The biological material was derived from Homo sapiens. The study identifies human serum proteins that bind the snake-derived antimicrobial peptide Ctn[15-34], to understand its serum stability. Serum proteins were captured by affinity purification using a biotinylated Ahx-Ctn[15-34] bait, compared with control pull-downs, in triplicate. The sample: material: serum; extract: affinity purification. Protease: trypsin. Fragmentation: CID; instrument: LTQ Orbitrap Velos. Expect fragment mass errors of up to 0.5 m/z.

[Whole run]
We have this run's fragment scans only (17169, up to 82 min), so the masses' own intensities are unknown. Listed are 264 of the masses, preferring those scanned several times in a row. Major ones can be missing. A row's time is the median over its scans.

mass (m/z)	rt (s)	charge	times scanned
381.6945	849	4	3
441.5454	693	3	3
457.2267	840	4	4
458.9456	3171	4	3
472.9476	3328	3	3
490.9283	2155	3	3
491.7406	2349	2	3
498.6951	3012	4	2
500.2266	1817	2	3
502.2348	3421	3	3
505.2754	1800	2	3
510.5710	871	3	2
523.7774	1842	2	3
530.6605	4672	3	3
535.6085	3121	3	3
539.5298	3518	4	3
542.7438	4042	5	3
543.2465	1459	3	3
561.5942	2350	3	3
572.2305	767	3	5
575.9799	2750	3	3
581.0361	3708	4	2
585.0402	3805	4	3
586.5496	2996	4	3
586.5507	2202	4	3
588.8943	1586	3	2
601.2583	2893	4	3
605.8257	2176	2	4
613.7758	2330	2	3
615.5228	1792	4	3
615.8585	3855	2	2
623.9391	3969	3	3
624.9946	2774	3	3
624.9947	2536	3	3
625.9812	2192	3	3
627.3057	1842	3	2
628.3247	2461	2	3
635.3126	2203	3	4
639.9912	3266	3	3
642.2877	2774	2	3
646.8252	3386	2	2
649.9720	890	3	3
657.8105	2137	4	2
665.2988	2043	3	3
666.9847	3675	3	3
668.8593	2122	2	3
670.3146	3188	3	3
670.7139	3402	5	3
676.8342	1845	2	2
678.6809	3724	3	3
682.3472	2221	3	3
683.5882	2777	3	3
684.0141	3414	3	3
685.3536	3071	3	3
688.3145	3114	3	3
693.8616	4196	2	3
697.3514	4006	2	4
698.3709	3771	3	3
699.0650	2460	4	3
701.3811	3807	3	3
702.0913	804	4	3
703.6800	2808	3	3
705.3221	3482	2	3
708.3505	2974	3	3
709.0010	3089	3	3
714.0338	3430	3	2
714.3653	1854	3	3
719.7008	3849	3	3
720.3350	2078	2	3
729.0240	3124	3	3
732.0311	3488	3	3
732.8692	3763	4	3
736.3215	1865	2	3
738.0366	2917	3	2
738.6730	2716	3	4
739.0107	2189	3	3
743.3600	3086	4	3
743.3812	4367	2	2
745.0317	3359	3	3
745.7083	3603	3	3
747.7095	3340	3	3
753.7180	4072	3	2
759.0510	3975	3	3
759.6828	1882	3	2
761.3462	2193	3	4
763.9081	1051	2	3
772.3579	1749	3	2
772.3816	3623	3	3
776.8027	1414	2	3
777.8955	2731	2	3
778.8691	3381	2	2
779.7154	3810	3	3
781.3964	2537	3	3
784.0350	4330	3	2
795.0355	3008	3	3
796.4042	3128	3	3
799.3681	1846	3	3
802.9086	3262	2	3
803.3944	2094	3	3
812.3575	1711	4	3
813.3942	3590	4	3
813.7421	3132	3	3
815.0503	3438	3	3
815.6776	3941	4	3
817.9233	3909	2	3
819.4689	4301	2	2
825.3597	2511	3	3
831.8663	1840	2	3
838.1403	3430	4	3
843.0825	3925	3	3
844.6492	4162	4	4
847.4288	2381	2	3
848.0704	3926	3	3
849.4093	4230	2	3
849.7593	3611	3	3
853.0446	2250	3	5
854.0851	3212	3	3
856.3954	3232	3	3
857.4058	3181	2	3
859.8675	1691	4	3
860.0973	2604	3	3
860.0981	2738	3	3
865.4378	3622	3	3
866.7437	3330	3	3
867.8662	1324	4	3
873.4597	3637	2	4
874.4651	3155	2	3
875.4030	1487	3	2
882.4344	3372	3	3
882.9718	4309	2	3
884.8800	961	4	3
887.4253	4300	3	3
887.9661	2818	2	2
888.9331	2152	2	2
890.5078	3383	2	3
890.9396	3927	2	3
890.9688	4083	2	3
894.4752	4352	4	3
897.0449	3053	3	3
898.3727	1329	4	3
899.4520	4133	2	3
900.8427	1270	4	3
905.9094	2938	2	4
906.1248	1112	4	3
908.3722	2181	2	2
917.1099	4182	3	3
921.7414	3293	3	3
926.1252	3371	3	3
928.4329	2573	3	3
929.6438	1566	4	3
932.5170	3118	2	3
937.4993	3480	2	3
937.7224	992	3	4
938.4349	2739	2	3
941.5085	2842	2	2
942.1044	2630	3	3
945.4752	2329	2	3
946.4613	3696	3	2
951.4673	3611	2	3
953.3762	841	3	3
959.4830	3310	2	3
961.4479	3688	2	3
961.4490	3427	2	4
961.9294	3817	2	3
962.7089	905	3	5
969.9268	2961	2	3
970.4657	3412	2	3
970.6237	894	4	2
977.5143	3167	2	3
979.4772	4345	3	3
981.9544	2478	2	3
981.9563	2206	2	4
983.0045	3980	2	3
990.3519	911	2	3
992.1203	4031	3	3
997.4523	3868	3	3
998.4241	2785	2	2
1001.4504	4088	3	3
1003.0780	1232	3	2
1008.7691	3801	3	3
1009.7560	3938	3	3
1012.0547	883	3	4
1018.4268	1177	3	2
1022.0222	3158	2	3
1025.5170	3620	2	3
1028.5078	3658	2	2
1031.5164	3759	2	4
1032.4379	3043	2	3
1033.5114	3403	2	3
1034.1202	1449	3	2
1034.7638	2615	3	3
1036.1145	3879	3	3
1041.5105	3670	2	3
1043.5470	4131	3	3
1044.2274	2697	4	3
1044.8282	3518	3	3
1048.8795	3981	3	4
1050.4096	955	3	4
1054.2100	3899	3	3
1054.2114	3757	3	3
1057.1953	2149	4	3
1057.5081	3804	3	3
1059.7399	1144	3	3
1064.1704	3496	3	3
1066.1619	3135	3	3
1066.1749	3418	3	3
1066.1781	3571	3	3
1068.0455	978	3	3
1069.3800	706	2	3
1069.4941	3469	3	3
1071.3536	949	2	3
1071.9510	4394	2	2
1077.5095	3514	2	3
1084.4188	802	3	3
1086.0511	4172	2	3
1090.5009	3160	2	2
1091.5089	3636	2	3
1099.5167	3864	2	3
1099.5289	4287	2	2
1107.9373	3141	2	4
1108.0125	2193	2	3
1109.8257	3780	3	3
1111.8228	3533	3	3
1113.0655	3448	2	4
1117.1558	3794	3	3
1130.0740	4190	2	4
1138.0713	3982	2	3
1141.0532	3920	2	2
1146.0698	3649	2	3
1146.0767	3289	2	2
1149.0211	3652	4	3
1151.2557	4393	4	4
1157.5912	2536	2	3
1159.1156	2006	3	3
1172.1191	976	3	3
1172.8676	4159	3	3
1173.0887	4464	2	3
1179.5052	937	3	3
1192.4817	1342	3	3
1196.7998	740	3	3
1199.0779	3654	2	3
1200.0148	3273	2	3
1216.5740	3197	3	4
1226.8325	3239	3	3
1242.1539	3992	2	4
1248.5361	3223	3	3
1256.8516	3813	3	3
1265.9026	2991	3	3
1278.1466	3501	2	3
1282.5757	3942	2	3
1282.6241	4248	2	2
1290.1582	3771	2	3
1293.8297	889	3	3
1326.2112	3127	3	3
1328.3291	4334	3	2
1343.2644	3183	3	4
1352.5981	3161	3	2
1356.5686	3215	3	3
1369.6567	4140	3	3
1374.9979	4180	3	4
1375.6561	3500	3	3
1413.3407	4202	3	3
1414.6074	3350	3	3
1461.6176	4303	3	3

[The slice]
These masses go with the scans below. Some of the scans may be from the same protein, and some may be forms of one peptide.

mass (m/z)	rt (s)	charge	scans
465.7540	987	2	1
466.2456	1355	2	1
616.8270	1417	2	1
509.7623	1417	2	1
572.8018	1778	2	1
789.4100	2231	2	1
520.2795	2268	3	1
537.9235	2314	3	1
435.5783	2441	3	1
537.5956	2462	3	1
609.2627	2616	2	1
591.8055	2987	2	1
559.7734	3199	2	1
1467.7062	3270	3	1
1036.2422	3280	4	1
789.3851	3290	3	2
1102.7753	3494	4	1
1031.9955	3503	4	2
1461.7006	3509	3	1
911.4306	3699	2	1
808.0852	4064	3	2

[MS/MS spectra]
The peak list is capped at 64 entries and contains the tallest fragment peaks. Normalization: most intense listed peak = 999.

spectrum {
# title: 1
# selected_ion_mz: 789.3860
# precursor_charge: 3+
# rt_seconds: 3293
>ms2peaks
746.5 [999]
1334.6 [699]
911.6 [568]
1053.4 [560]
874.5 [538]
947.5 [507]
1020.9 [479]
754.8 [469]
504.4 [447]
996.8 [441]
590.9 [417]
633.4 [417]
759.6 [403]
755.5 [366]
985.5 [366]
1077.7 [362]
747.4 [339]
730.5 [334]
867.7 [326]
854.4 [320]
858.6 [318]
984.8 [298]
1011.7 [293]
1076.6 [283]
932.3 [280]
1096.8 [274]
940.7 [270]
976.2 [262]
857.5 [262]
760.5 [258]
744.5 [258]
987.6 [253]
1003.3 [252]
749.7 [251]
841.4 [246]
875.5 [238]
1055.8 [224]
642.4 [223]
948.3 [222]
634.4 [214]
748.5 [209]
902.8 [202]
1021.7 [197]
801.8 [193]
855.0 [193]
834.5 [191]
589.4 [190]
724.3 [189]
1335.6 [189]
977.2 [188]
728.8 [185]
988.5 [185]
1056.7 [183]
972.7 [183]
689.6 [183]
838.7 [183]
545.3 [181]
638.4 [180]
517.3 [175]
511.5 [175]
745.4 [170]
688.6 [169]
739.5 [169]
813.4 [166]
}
Rank 1: AALAAFNAQNN[Deamidated]GSNFQLEEISR (favoured, 80%); or AALAAFNAQNNGSN[Deamidated]FQLEEISR (outside chance, 10%); or AALAAFNAQN[Deamidated]NGSNFQLEEISR (outside chance, 5%)
From: Alpha-2-HS-glycoprotein (AHSG, P02765)
Peak annotations (first sequence):
504.4 → y_4
511.5 → y_8++
545.3 → b_6
633.4 → y_5
634.4 → y_5 isotope
642.4 → b_7-NH3
730.5 → b_8
746.5 → y_6
747.4 → y_6 isotope
754.8 → y_13++
854.4 → y_15++
857.5 → y_7-NH3
858.6 → b_9
867.7 → b_17++
874.5 → y_7
875.5 → y_7 isotope
911.6 → y_16++
932.3 → b_18++
972.7 → b_10
987.6 → b_19-H2O++
996.8 → b_19++
1011.7 → y_18-H2O++
1020.9 → y_18++
1021.7 → y_8
1053.4 → b_20++
1096.8 → b_21++

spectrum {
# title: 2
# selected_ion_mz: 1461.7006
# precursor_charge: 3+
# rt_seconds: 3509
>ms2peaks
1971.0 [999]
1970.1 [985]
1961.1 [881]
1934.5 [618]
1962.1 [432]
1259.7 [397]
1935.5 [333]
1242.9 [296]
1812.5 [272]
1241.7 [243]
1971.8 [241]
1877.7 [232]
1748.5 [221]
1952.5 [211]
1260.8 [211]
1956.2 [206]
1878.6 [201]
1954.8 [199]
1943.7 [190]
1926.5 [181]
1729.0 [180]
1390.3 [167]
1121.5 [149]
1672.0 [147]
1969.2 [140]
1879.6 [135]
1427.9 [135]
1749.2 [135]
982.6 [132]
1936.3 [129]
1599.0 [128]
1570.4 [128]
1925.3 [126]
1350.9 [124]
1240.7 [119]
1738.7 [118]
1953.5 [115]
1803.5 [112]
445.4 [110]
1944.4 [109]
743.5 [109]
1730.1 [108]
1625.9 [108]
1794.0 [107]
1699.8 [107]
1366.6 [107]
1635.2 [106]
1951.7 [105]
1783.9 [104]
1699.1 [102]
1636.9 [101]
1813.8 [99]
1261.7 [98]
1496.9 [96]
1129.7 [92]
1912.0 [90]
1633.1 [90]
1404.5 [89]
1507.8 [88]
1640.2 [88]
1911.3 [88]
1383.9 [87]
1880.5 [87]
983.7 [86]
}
Rank 1: EKESQDKTLSLPELEQQ[Deamidated]QEQQQEQQQEQVQMLAPLES (outside chance, 15%); or EKESQDKTLSLPELEQ[Deamidated]QQEQQQEQQQEQVQMLAPLES (outside chance, 15%); or EKESQDKTLSLPELEQQQ[Deamidated]EQQQEQQQEQVQMLAPLES (outside chance, 15%); or EKESQ[Deamidated]DKTLSLPELEQQQEQQQEQQQEQVQMLAPLES (outside chance, 5%); or other (uncertain, 50%)
From: Apolipoprotein A-IV (APOA4, P06727), if the peptide is right
Peak annotations (first sequence):
445.4 → y_4
743.5 → b_13++
1121.5 → b_19++
1240.7 → b_21-H2O++
1259.7 → b_11
1260.8 → b_11 isotope
1383.9 → b_35+++
1570.4 → b_26++
1625.9 → b_27-H2O++
1635.2 → b_27++
1699.1 → b_28++
1748.5 → b_29++
1803.5 → b_30-H2O++
1812.5 → b_30++
1934.5 → b_32++
1961.1 → b_33-H2O++
1970.1 → b_33++

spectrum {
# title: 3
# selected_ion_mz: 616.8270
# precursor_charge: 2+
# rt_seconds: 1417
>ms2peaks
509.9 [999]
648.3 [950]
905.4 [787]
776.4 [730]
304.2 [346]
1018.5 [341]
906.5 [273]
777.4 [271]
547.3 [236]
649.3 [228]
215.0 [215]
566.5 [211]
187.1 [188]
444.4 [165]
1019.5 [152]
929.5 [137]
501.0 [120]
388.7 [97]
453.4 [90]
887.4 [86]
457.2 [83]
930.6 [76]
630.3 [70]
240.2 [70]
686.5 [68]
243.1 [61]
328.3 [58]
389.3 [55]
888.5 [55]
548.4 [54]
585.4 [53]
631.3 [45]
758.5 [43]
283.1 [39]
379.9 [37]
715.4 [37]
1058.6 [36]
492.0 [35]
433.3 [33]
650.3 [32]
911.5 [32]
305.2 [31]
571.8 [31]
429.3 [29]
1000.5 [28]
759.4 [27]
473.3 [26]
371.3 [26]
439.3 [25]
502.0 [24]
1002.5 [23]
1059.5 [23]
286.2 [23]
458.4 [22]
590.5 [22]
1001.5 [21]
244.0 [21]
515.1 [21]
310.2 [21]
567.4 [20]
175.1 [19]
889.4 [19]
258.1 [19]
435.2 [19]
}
Rank 1: TLIEKTNEER (secure, 99%)
From: Clusterin (CLU, P10909)
Peak annotations:
175.1 → y_1
187.1 → a_2
215.0 → b_2
286.2 → y_2-H2O
304.2 → y_2
310.2 → b_3-H2O
328.3 → b_3
388.7 → y_6++
429.3 → a_4
433.3 → y_3
439.3 → b_4-H2O
444.4 → y_7-H2O++
453.4 → y_7++
457.2 → b_4
458.4 → b_4 isotope
509.9 → y_8++
547.3 → y_4
548.4 → y_4 isotope
566.5 → y_9++
585.4 → b_5
630.3 → y_5-H2O
648.3 → y_5
649.3 → y_5 isotope
686.5 → b_6
758.5 → y_6-H2O
776.4 → y_6
777.4 → y_6 isotope
887.4 → y_7-H2O
905.4 → y_7
906.5 → y_7 isotope
911.5 → b_8-H2O
929.5 → b_8
930.6 → b_8 isotope
1000.5 → y_8-H2O
1018.5 → y_8
1019.5 → y_8 isotope
1058.6 → b_9
1059.5 → b_9 isotope

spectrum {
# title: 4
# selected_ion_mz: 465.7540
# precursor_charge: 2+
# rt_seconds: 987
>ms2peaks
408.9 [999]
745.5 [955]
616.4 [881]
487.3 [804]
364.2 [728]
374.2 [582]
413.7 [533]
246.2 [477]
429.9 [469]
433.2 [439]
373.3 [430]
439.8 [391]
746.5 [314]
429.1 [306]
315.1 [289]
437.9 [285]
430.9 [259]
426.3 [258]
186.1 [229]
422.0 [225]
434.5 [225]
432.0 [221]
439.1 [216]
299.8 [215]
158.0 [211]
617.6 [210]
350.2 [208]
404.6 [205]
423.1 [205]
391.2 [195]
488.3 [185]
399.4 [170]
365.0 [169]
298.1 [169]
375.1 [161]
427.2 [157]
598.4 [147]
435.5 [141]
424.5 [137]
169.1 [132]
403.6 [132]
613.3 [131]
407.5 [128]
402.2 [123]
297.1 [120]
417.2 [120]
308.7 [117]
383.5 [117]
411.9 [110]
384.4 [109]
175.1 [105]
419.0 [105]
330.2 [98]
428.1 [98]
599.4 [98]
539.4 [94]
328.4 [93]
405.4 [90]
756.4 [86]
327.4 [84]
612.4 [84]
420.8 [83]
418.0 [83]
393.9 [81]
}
Rank 1: NAEELKAR (secure, 99%)
From: Apolipoprotein A-IV (APOA4, P06727)
Peak annotations:
169.1 → b_2-NH3
175.1 → y_1
186.1 → b_2
246.2 → y_2
297.1 → b_3-H2O
298.1 → b_3-NH3
308.7 → y_5++
315.1 → b_3
373.3 → y_6++
374.2 → y_3
375.1 → y_3 isotope
408.9 → y_7++
487.3 → y_4
488.3 → y_4 isotope
616.4 → y_5
617.6 → y_5 isotope
745.5 → y_6
746.5 → y_6 isotope
756.4 → b_7

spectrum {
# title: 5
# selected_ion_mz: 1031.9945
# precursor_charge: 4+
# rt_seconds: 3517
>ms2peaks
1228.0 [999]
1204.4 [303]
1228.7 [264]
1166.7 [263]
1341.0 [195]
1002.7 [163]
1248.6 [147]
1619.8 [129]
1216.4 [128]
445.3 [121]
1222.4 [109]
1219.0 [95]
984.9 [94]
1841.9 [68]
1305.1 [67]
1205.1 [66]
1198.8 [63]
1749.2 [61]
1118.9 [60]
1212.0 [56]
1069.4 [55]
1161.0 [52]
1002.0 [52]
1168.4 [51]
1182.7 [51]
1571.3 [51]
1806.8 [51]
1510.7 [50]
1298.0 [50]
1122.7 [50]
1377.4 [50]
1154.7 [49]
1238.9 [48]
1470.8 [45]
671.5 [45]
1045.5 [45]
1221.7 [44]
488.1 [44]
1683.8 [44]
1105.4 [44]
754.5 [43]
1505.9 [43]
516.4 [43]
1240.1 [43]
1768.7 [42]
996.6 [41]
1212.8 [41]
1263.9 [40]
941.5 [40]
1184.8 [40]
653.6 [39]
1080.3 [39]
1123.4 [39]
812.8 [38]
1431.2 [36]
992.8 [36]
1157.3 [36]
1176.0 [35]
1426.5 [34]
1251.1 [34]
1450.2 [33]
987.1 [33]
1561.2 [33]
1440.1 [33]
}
Rank 1: ESQDKTLSLPELEQQQEQQQEQQQEQVQMLAPLES (probable, 90%)
From: Apolipoprotein A-IV (APOA4, P06727)
Peak annotations:
445.3 → y_4
516.4 → y_5
992.8 → b_17++
1002.7 → b_9
1184.8 → b_20++
1204.4 → b_30+++
1377.4 → b_23++
1470.8 → b_13
1505.9 → b_25++
1619.8 → b_27++
1749.2 → b_29++

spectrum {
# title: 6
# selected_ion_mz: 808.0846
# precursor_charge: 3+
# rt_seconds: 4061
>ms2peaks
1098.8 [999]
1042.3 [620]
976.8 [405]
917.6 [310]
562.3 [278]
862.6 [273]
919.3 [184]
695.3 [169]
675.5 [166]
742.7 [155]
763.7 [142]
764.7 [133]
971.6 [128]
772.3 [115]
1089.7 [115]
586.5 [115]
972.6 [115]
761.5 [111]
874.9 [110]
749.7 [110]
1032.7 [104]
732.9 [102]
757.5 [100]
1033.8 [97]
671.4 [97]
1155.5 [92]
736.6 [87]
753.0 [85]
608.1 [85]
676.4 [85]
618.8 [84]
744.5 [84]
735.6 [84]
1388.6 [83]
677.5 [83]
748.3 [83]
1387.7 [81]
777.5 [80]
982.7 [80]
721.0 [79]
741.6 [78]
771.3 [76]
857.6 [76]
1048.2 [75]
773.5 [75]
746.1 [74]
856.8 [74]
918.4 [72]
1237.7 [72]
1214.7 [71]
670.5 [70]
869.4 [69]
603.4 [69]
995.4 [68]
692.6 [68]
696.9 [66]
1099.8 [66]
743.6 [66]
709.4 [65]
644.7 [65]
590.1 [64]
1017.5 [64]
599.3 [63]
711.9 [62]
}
Rank 1: ILLMDLNEEDPTVLELGITGSK, carrying a sodium ion in place of a proton (+21.982 Da) at an undetermined site (probable, 90%)
From: Serum paraoxonase/arylesterase 1 (PON1, P27169)
Peak annotations:
562.3 → y_6
586.5 → b_5
608.1 → y_12++
675.5 → y_7
744.5 → b_13-H2O++
862.6 → y_16++
874.9 → b_15++
917.6 → y_9
918.4 → y_9 isotope
919.3 → y_17++
976.8 → y_18++
1042.3 → y_19++
1089.7 → y_20-H2O++
1098.8 → y_20++
1155.5 → y_21++
1214.7 → y_12

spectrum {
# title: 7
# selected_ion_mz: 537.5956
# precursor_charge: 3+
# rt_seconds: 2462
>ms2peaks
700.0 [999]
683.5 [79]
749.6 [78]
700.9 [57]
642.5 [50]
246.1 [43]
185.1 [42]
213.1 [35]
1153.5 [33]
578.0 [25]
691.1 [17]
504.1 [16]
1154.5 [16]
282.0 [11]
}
Rank 1: LVDEDMNSFKADVK (probable, 90%)
From: Inter-alpha-trypsin inhibitor heavy chain H3 (ITIH3, Q06033)
Peak annotations:
185.1 → a_2
213.1 → b_2
246.1 → y_2
578.0 → y_10++
642.5 → y_11++
683.5 → b_12++
700.0 → y_12++
749.6 → y_13++
1154.5 → y_10

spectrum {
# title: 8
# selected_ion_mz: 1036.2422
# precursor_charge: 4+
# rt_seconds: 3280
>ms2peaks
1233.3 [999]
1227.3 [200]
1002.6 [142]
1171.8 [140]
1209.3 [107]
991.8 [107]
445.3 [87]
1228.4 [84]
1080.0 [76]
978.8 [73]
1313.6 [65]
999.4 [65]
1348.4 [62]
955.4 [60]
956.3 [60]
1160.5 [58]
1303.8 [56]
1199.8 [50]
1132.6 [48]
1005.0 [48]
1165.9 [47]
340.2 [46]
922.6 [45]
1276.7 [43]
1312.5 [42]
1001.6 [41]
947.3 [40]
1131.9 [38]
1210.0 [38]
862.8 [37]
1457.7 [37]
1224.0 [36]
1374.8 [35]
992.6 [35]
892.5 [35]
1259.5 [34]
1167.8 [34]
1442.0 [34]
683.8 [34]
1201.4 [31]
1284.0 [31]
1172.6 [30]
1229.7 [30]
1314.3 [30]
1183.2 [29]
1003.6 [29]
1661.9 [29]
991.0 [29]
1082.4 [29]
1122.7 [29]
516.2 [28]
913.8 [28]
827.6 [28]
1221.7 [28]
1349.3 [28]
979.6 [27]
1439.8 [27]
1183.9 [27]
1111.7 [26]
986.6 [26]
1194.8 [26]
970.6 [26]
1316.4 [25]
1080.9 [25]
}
Rank 1: ESQDKTLSLPELEQQQEQQQEQQQEQVQM[Oxidation]LAPLES picked at isotope +1 (outside chance, 20%); or ESQDKTLSLPELEQQQEQ[Deamidated]QQEQQQEQVQM[Oxidation]LAPLES (outside chance, 5%); or ESQDKTLSLPELEQQQEQQ[Deamidated]QEQQQEQVQM[Oxidation]LAPLES (outside chance, 5%); or ESQDKTLSLPELEQQQEQQQ[Deamidated]EQQQEQVQM[Oxidation]LAPLES (outside chance, 5%); or other (favoured, 65%)
From: Apolipoprotein A-IV (APOA4, P06727), if the peptide is right
Peak annotations (first sequence):
445.3 → y_4
516.2 → y_5
986.6 → y_9-NH3
1002.6 → b_9
1233.3 → b_31+++

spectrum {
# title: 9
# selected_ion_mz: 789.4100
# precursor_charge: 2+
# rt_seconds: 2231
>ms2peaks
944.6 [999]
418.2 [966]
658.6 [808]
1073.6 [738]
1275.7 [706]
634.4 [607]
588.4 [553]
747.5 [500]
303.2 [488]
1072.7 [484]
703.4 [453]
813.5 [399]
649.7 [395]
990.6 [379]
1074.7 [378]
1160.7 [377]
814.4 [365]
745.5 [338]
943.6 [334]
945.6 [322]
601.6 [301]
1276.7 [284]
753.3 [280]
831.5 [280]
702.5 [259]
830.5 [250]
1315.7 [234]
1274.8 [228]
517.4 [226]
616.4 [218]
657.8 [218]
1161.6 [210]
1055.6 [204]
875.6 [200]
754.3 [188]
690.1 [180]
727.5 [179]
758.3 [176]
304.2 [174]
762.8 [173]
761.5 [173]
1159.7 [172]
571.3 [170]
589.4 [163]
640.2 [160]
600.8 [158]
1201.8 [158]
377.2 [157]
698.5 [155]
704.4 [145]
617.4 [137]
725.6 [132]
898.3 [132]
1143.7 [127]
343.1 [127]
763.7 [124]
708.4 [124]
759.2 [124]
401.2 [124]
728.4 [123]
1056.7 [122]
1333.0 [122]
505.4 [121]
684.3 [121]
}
Rank 1: YVNKEIQN[Deamidated]AVN[Deamidated]GVK (secure, 98%)
From: Clusterin (CLU, P10909)
Peak annotations:
303.2 → y_3
377.2 → b_3
418.2 → y_4
505.4 → b_4
517.4 → y_5
571.3 → y_6-NH3
588.4 → y_6
589.4 → y_6 isotope
601.6 → y_11++
616.4 → b_5-H2O
634.4 → b_5
658.6 → y_12++
703.4 → y_7
704.4 → y_7 isotope
747.5 → b_6
831.5 → y_8
875.6 → b_7
944.6 → y_9
945.6 → y_9 isotope
990.6 → b_8
1055.6 → y_10-H2O
1056.7 → y_10-H2O isotope
1073.6 → y_10
1074.7 → y_10 isotope
1143.7 → b_10-NH3
1160.7 → b_10
1161.6 → b_10 isotope
1201.8 → y_11
1275.7 → b_11
1276.7 → b_11 isotope
1315.7 → y_12

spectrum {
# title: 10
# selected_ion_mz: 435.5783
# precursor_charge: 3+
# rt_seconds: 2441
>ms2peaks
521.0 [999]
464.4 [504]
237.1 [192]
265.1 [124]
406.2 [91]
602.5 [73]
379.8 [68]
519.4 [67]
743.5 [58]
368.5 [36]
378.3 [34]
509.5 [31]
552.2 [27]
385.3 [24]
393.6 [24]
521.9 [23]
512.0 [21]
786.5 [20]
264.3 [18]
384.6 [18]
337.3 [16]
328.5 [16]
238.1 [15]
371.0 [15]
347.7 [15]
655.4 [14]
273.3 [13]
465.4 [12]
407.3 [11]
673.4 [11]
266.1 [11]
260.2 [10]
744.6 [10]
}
Rank 1: TYLPAVDEKLR (secure, 99%)
From: Apolipoprotein C-II (APOC2, P02655)
Peak annotations:
237.1 → a_2
265.1 → b_2
378.3 → b_3
464.4 → y_8++
509.5 → b_9++
512.0 → y_9-H2O++
521.0 → y_9++
602.5 → y_10++

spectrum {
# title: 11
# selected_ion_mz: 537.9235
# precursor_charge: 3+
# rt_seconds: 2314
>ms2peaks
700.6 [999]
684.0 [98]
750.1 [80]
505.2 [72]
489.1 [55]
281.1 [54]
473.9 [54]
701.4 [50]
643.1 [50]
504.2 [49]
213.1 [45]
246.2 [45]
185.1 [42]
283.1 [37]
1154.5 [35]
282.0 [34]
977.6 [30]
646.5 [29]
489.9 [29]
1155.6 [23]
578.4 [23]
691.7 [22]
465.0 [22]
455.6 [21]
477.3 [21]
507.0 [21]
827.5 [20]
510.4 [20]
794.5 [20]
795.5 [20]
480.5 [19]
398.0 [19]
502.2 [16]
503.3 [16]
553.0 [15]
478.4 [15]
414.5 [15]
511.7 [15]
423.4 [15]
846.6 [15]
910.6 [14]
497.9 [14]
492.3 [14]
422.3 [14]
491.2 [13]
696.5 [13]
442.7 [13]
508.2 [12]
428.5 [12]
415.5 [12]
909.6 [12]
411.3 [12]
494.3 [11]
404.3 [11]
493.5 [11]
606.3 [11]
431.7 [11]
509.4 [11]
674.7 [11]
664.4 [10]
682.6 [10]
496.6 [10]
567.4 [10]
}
Relative to scan 7, the neutral mass is about 0.98 Da heavier. Recurring here: scan 7's b_2, b_12++, y_2 and y_10++.
Rank 1: LVDEDMN[Deamidated]SFKADVK (probable, 90%)
From: Inter-alpha-trypsin inhibitor heavy chain H3 (ITIH3, Q06033)
Peak annotations:
185.1 → a_2
213.1 → b_2
246.2 → y_2
455.6 → y_8++
578.4 → y_10++
684.0 → b_12++
700.6 → y_12++
750.1 → y_13++
794.5 → y_7

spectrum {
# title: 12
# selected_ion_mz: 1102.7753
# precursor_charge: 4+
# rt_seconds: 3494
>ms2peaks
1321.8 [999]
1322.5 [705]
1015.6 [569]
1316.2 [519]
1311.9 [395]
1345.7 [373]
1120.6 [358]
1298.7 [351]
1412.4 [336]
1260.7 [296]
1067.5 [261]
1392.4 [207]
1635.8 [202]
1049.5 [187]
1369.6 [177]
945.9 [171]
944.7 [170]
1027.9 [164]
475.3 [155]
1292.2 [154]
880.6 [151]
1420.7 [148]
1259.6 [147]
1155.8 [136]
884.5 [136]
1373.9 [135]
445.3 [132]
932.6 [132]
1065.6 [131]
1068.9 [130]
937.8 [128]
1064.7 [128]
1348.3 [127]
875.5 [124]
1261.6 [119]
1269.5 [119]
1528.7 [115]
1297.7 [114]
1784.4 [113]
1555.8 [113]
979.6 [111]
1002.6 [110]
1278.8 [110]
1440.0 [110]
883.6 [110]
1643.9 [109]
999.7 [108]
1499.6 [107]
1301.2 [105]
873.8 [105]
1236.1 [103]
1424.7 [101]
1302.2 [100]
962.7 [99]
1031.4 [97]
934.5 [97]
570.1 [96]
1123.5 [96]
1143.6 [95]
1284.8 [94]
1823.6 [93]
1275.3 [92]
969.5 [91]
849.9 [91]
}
Rank 1: unknown

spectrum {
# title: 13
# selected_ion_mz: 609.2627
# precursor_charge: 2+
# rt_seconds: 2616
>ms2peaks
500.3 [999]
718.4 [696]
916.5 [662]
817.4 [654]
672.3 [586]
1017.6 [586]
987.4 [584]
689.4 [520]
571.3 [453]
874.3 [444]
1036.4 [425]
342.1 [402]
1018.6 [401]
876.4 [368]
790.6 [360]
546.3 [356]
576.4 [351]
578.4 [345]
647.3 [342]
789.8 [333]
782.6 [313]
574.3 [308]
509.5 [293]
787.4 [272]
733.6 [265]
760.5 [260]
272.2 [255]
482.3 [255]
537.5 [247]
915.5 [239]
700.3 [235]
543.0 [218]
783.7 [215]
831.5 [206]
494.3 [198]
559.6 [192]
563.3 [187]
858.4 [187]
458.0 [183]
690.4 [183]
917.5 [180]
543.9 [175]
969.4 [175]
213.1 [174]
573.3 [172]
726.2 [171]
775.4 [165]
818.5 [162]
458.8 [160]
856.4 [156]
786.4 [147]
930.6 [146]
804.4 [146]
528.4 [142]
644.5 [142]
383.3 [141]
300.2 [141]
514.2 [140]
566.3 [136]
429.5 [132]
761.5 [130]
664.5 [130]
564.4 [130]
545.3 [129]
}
Rank 1: LVMSDTAGTC[Carbamidomethyl]Y (secure, 99%)
From: Immunoglobulin mu heavy chain (P0DOX6)
Peak annotations:
213.1 → b_2
342.1 → y_2
500.3 → y_4
546.3 → b_5
571.3 → y_5
647.3 → b_6
672.3 → y_6
700.3 → b_7-H2O
718.4 → b_7
775.4 → b_8
787.4 → y_7
858.4 → b_9-H2O
874.3 → y_8
876.4 → b_9
1036.4 → b_10

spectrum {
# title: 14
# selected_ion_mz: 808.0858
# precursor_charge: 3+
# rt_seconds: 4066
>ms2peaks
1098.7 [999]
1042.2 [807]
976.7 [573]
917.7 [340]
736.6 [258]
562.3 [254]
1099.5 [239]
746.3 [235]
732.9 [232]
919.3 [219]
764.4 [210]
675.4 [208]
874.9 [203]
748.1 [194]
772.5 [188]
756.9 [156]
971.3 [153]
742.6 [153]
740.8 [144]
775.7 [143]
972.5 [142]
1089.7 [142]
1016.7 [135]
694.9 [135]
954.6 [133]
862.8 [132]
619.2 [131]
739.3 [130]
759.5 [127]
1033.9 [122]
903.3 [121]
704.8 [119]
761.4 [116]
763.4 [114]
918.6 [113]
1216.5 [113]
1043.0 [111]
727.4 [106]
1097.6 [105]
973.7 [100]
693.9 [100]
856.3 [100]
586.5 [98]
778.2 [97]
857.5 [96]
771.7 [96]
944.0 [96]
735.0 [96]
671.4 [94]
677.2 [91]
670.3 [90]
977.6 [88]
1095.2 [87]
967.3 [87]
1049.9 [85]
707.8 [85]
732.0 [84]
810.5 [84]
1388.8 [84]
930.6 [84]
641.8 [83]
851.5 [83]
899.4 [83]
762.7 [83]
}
Rank 1: ILLMDLNEEDPTVLELGITGSK, carrying a sodium ion in place of a proton (+21.982 Da) at an undetermined site (uncertain, 40%); or other (uncertain, 60%)
From: Serum paraoxonase/arylesterase 1 (PON1, P27169), if the peptide is right
Peak annotations:
562.3 → y_6
586.5 → b_5
675.4 → y_7
862.8 → y_16++
917.7 → y_9
918.6 → y_9 isotope
919.3 → y_17++
976.7 → y_18++
1016.7 → y_10
1042.2 → y_19++
1095.2 → b_20++
1098.7 → y_20++

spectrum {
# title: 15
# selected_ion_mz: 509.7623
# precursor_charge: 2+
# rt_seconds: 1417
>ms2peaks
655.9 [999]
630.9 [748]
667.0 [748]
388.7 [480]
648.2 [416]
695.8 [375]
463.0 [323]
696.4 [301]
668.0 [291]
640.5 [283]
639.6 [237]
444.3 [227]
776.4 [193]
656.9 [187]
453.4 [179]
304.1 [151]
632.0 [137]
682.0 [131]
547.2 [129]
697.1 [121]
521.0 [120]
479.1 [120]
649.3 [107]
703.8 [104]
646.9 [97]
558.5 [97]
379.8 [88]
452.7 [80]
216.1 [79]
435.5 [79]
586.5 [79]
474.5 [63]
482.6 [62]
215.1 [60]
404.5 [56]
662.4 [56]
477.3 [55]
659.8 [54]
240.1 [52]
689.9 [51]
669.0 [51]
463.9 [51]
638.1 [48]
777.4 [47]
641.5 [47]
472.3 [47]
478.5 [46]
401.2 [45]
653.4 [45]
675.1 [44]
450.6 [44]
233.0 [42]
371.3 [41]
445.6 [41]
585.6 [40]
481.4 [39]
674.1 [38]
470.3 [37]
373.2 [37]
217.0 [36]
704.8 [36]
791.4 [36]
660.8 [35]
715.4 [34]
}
Against scan 3, this peptide measures about 214.13 Da lighter. The peaks in common include that scan's y_2, y_4, y_5, y_6, y_6++ and y_7++. Moved by the same mass: that scan's b_5 to 371.3 (b_3 here), b_6 to 472.3 (b_4 here), b_8 to 715.4 (b_6 here).
Rank 1: IEKTNEER (secure, 99%)
From: Clusterin (CLU, P10909)
Peak annotations:
215.1 → a_2
304.1 → y_2
371.3 → b_3
379.8 → y_6-H2O++
388.7 → y_6++
444.3 → a_4 or y_7-H2O++
453.4 → y_7++
472.3 → b_4
547.2 → y_4
586.5 → b_5
648.2 → y_5
649.3 → y_5 isotope
715.4 → b_6
776.4 → y_6
777.4 → y_6 isotope

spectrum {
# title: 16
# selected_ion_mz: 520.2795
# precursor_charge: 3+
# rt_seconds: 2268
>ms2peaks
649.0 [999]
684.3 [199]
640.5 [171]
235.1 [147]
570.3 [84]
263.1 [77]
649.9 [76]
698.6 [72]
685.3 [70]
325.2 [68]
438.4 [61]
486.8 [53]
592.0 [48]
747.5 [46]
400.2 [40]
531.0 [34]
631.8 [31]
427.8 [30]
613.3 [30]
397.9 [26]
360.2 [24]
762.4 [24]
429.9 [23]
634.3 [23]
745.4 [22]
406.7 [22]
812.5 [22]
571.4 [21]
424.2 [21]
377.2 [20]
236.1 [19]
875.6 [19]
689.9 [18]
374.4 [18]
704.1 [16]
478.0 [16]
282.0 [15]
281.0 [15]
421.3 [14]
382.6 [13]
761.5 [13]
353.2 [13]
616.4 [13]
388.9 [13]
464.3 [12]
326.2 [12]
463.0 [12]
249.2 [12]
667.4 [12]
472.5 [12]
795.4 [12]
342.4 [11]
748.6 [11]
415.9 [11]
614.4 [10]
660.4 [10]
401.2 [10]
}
Compared with scan 9, the neutral mass is about 18.99 Da lighter. Shared peaks include that scan's b_5 and b_6. Shifted by that mass, divided by the ion's charge: scan 9's y_7 to 684.3, y_8 to 812.5, y_11++ to 592.0, y_12++ to 649.0.
Rank 1: YVNKEIQNAVN[Ammonia-loss]GVK (favoured, 65%); or other (outside chance, 35%)
From: Clusterin (CLU, P10909), if the peptide is right
Peak annotations:
235.1 → a_2
263.1 → b_2
360.2 → b_3-NH3
400.2 → y_4
401.2 → y_4 isotope
406.7 → y_8++
438.4 → b_7++
531.0 → b_9++
570.3 → y_6
592.0 → y_11++
634.3 → b_5
640.5 → y_12-NH3++
649.0 → y_12++
684.3 → y_7
685.3 → y_7 isotope
747.5 → b_6
748.6 → b_6 isotope
812.5 → y_8

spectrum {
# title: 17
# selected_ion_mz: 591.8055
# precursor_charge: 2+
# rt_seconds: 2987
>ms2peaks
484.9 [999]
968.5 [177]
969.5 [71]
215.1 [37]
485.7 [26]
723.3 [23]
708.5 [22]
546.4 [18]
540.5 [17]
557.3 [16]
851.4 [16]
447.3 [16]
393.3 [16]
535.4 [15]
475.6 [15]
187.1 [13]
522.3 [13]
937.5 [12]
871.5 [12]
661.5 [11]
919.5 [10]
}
Rank 1: LTPYADEFKV (secure, 99%)
From: Apolipoprotein A-IV (APOA4, P06727)
Peak annotations:
215.1 → b_2
484.9 → y_8++
546.4 → b_5
708.5 → y_6
937.5 → b_8
968.5 → y_8
969.5 → y_8 isotope

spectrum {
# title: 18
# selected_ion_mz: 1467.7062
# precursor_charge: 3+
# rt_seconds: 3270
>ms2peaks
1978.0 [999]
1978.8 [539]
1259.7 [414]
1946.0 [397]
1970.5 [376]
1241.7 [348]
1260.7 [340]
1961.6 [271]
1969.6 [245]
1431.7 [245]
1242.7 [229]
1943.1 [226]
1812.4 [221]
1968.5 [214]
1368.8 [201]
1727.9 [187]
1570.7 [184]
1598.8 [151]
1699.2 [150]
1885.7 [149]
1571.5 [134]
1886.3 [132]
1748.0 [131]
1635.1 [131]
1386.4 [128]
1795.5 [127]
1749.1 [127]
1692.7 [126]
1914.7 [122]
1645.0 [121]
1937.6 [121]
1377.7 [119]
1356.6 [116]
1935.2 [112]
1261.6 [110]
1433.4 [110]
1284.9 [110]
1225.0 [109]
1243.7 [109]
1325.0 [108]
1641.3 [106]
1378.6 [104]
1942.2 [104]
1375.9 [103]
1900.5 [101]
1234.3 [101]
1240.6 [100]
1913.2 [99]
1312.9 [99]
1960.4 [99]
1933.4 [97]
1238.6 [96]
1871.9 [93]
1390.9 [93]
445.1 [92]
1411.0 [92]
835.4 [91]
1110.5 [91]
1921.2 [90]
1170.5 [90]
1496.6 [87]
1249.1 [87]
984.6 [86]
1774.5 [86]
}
Rank 1: EKESQDKTLSLPELEQQQEQQQEQ[Deamidated]QQEQVQM[Oxidation]LAPLES picked at isotope +2 (outside chance, 20%); or EKESQDKTLSLPELEQQQEQQQEQQ[Deamidated]QEQVQM[Oxidation]LAPLES picked at isotope +2 (outside chance, 15%); or EKESQDKTLSLPELEQQQEQQQEQQQ[Deamidated]EQVQM[Oxidation]LAPLES picked at isotope +2 (outside chance, 15%); or EKESQDKTLSLPELEQQQEQQQEQQQEQVQ[Deamidated]M[Oxidation]LAPLES picked at isotope +2 (outside chance, 10%); or other (uncertain, 40%)
From: Apolipoprotein A-IV (APOA4, P06727), if the peptide is right
Peak annotations (first sequence):
445.1 → y_4
1241.7 → b_11-H2O
1242.7 → b_11-H2O isotope
1249.1 → b_21++
1259.7 → b_11
1356.6 → b_12
1368.8 → b_23-H2O++
1377.7 → b_23++
1433.4 → b_24-H2O++
1598.8 → b_14
1635.1 → b_27++
1699.2 → b_28++
1727.9 → b_15
1812.4 → b_30++
1886.3 → b_31++
1933.4 → b_32-H2O++
1978.0 → b_33++

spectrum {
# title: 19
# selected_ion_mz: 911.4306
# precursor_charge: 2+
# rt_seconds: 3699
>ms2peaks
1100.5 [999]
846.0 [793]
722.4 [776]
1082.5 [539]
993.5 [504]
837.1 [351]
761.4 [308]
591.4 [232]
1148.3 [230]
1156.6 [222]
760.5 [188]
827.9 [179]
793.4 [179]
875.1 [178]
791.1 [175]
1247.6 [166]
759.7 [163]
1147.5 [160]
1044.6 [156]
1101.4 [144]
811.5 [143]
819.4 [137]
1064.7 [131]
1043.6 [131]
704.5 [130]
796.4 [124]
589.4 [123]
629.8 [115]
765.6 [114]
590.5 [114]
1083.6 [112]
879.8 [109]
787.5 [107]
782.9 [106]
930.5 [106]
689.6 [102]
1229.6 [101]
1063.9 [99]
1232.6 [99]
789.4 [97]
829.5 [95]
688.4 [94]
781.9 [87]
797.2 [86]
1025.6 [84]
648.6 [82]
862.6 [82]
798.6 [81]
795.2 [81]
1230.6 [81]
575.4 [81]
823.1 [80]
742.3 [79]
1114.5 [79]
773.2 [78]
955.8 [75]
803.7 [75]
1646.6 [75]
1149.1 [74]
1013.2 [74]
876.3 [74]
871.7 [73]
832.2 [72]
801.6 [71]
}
Rank 1: STAAM[Oxidation]STYTGIFTDQVL (probable, 90%)
From: Apolipoprotein C-II (APOC2, P02655)
Peak annotations:
575.4 → y_5
704.5 → y_6-H2O
722.4 → y_6
829.5 → b_8
930.5 → b_9
993.5 → y_9
1082.5 → b_11-H2O
1083.6 → b_11-H2O isotope
1100.5 → b_11
1101.4 → b_11 isotope
1156.6 → y_10
1229.6 → b_12-H2O
1230.6 → b_12-H2O isotope
1247.6 → b_12

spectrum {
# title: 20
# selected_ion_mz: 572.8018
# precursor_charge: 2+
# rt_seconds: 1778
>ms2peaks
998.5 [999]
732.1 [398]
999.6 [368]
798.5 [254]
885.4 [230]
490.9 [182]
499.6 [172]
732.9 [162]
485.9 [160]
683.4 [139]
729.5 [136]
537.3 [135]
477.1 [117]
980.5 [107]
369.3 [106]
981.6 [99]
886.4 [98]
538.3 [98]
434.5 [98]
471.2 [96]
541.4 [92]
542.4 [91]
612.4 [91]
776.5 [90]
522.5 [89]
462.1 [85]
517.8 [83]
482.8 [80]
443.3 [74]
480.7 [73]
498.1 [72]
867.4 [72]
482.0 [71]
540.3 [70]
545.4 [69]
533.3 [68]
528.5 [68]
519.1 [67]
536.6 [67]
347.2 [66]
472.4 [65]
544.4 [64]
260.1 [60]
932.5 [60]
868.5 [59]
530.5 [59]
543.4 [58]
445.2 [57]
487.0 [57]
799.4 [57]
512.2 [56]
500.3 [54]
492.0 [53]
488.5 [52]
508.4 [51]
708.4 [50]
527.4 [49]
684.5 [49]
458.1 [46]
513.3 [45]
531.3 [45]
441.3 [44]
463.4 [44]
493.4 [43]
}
Rank 1: VLRENADSLQ (secure, 99%)
From: Apolipoprotein A-IV (APOA4, P06727)
Peak annotations:
260.1 → y_2
347.2 → y_3
369.3 → b_3
445.2 → y_4-NH3
462.1 → y_4
533.3 → y_5
612.4 → b_5
683.4 → b_6
684.5 → b_6 isotope
776.5 → y_7
798.5 → b_7
799.4 → b_7 isotope
867.4 → b_8-H2O
885.4 → b_8
886.4 → b_8 isotope
932.5 → y_8
980.5 → b_9-H2O
998.5 → b_9
999.6 → b_9 isotope

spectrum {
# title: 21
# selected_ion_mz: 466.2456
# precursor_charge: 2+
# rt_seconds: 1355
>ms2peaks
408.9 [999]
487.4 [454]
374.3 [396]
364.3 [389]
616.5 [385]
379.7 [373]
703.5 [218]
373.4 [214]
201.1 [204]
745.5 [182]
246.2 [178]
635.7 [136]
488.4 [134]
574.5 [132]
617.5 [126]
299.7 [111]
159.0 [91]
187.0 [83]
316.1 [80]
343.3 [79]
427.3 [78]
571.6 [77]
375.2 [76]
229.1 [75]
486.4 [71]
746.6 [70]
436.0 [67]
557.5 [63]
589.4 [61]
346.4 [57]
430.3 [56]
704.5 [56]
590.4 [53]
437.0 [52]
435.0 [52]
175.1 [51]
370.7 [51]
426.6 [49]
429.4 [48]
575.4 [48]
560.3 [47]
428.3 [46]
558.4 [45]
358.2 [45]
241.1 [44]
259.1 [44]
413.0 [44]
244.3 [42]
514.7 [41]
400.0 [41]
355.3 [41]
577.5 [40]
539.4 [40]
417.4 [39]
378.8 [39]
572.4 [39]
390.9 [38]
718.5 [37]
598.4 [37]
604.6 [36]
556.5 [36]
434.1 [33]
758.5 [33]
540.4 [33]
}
Against scan 4, the neutral mass is about 0.98 Da heavier. Recurring here: scan 4's y_1, y_2, y_3, y_4, y_5, y_6, y_6++ and y_7++.
Rank 1: N[Deamidated]AEELKAR (secure, 99%)
From: Apolipoprotein A-IV (APOA4, P06727)
Peak annotations:
159.0 → a_2
175.1 → y_1
187.0 → b_2
229.1 → y_2-NH3
246.2 → y_2
299.7 → y_5-H2O++
316.1 → b_3
364.3 → y_6-H2O++
373.4 → y_6++
374.3 → y_3
375.2 → y_3 isotope
408.9 → y_7++
487.4 → y_4
488.4 → y_4 isotope
598.4 → y_5-H2O
616.5 → y_5
617.5 → y_5 isotope
745.5 → y_6
746.6 → y_6 isotope

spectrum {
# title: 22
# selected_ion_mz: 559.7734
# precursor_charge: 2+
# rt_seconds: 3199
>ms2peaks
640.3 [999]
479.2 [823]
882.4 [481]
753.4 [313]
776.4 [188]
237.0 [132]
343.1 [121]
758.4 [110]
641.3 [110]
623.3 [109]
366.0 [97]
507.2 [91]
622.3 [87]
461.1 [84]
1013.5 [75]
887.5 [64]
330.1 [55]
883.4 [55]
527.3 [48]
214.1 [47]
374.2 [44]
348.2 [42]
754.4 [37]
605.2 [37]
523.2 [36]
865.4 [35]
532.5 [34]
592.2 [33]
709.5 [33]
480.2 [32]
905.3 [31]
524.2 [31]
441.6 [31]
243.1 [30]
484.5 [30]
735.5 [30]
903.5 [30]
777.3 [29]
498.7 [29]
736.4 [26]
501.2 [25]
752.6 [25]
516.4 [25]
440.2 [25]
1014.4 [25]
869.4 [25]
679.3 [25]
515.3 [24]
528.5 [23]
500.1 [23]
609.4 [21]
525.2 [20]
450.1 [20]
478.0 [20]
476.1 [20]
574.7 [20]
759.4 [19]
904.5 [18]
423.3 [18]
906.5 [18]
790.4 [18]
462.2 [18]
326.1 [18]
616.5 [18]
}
Rank 1: VNEPSILEMS (secure, 99%)
From: Apolipoprotein L1 (APOL1, O14791)
Peak annotations:
214.1 → b_2
237.0 → y_2
326.1 → b_3-NH3
343.1 → b_3
366.0 → y_3
440.2 → b_4
461.1 → y_4-H2O
462.2 → y_4-H2O isotope
479.2 → y_4
480.2 → y_4 isotope
527.3 → b_5
592.2 → y_5
622.3 → b_6-H2O
623.3 → b_6-NH3
640.3 → b_6
641.3 → b_6 isotope
679.3 → y_6
735.5 → b_7-H2O
753.4 → b_7
754.4 → b_7 isotope
758.4 → y_7-H2O
759.4 → y_7-H2O isotope
776.4 → y_7
777.3 → y_7 isotope
865.4 → b_8-NH3
882.4 → b_8
883.4 → b_8 isotope
887.5 → y_8-H2O
905.3 → y_8
906.5 → y_8 isotope
1013.5 → b_9
1014.4 → b_9 isotope

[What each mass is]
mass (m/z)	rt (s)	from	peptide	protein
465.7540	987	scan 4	NAEELKAR	APOA4
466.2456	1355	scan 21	N[Deamidated]AEELKAR	APOA4
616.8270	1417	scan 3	TLIEKTNEER	CLU
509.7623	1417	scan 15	IEKTNEER	CLU
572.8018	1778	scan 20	VLRENADSLQ	APOA4
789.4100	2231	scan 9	YVNKEIQN[Deamidated]AVN[Deamidated]GVK	CLU
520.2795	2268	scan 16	YVNKEIQNAVN[Ammonia-loss]GVK (uncertain)	CLU, if the peptide is right
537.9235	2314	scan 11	LVDEDMN[Deamidated]SFKADVK	ITIH3
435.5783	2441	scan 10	TYLPAVDEKLR	APOC2
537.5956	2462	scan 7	LVDEDMNSFKADVK	ITIH3
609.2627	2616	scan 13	LVMSDTAGTC[Carbamidomethyl]Y	Immunoglobulin mu heavy chain (P0DOX6)
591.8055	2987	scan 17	LTPYADEFKV	APOA4
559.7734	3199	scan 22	VNEPSILEMS	APOL1
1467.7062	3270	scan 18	EKESQDKTLSLPELEQQQEQQQEQ[Deamidated]QQEQVQM[Oxidation]LAPLES picked at isotope +2 (only a guess)	APOA4, if the peptide is right
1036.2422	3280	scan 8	ESQDKTLSLPELEQQQEQQQEQQQEQVQM[Oxidation]LAPLES picked at isotope +1 (only a guess)	APOA4, if the peptide is right
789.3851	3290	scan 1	AALAAFNAQNN[Deamidated]GSNFQLEEISR (site uncertain)	AHSG
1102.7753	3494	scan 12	unlabelled	-
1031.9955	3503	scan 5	ESQDKTLSLPELEQQQEQQQEQQQEQVQMLAPLES	APOA4
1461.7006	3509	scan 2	EKESQDKTLSLPELEQQ[Deamidated]QEQQQEQQQEQVQMLAPLES (only a guess)	APOA4, if the peptide is right
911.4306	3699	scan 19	STAAM[Oxidation]STYTGIFTDQVL	APOC2
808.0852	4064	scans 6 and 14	ILLMDLNEEDPTVLELGITGSK plus a sodium ion in place of a proton (+21.982 Da), site not determined	PON1

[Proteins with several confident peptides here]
- Scans 3, 9 and 15: 3 peptides of Clusterin (CLU, P10909). These scans cover residues 41-54 and 58-67 of its 449 residues. Scan 16 may belong here too.
- Scans 4, 5, 17, 20 and 21: 4 peptides of Apolipoprotein A-IV (APOA4, P06727). These scans cover residues 167-176, 201-210, 248-255 and 362-396 of its 396 residues. Scans 2, 8 and 18 may belong here too.
- Scans 10 and 19: 2 peptides of Apolipoprotein C-II (APOC2, P02655). These scans cover residues 62-72 and 78-94 of its 101 residues.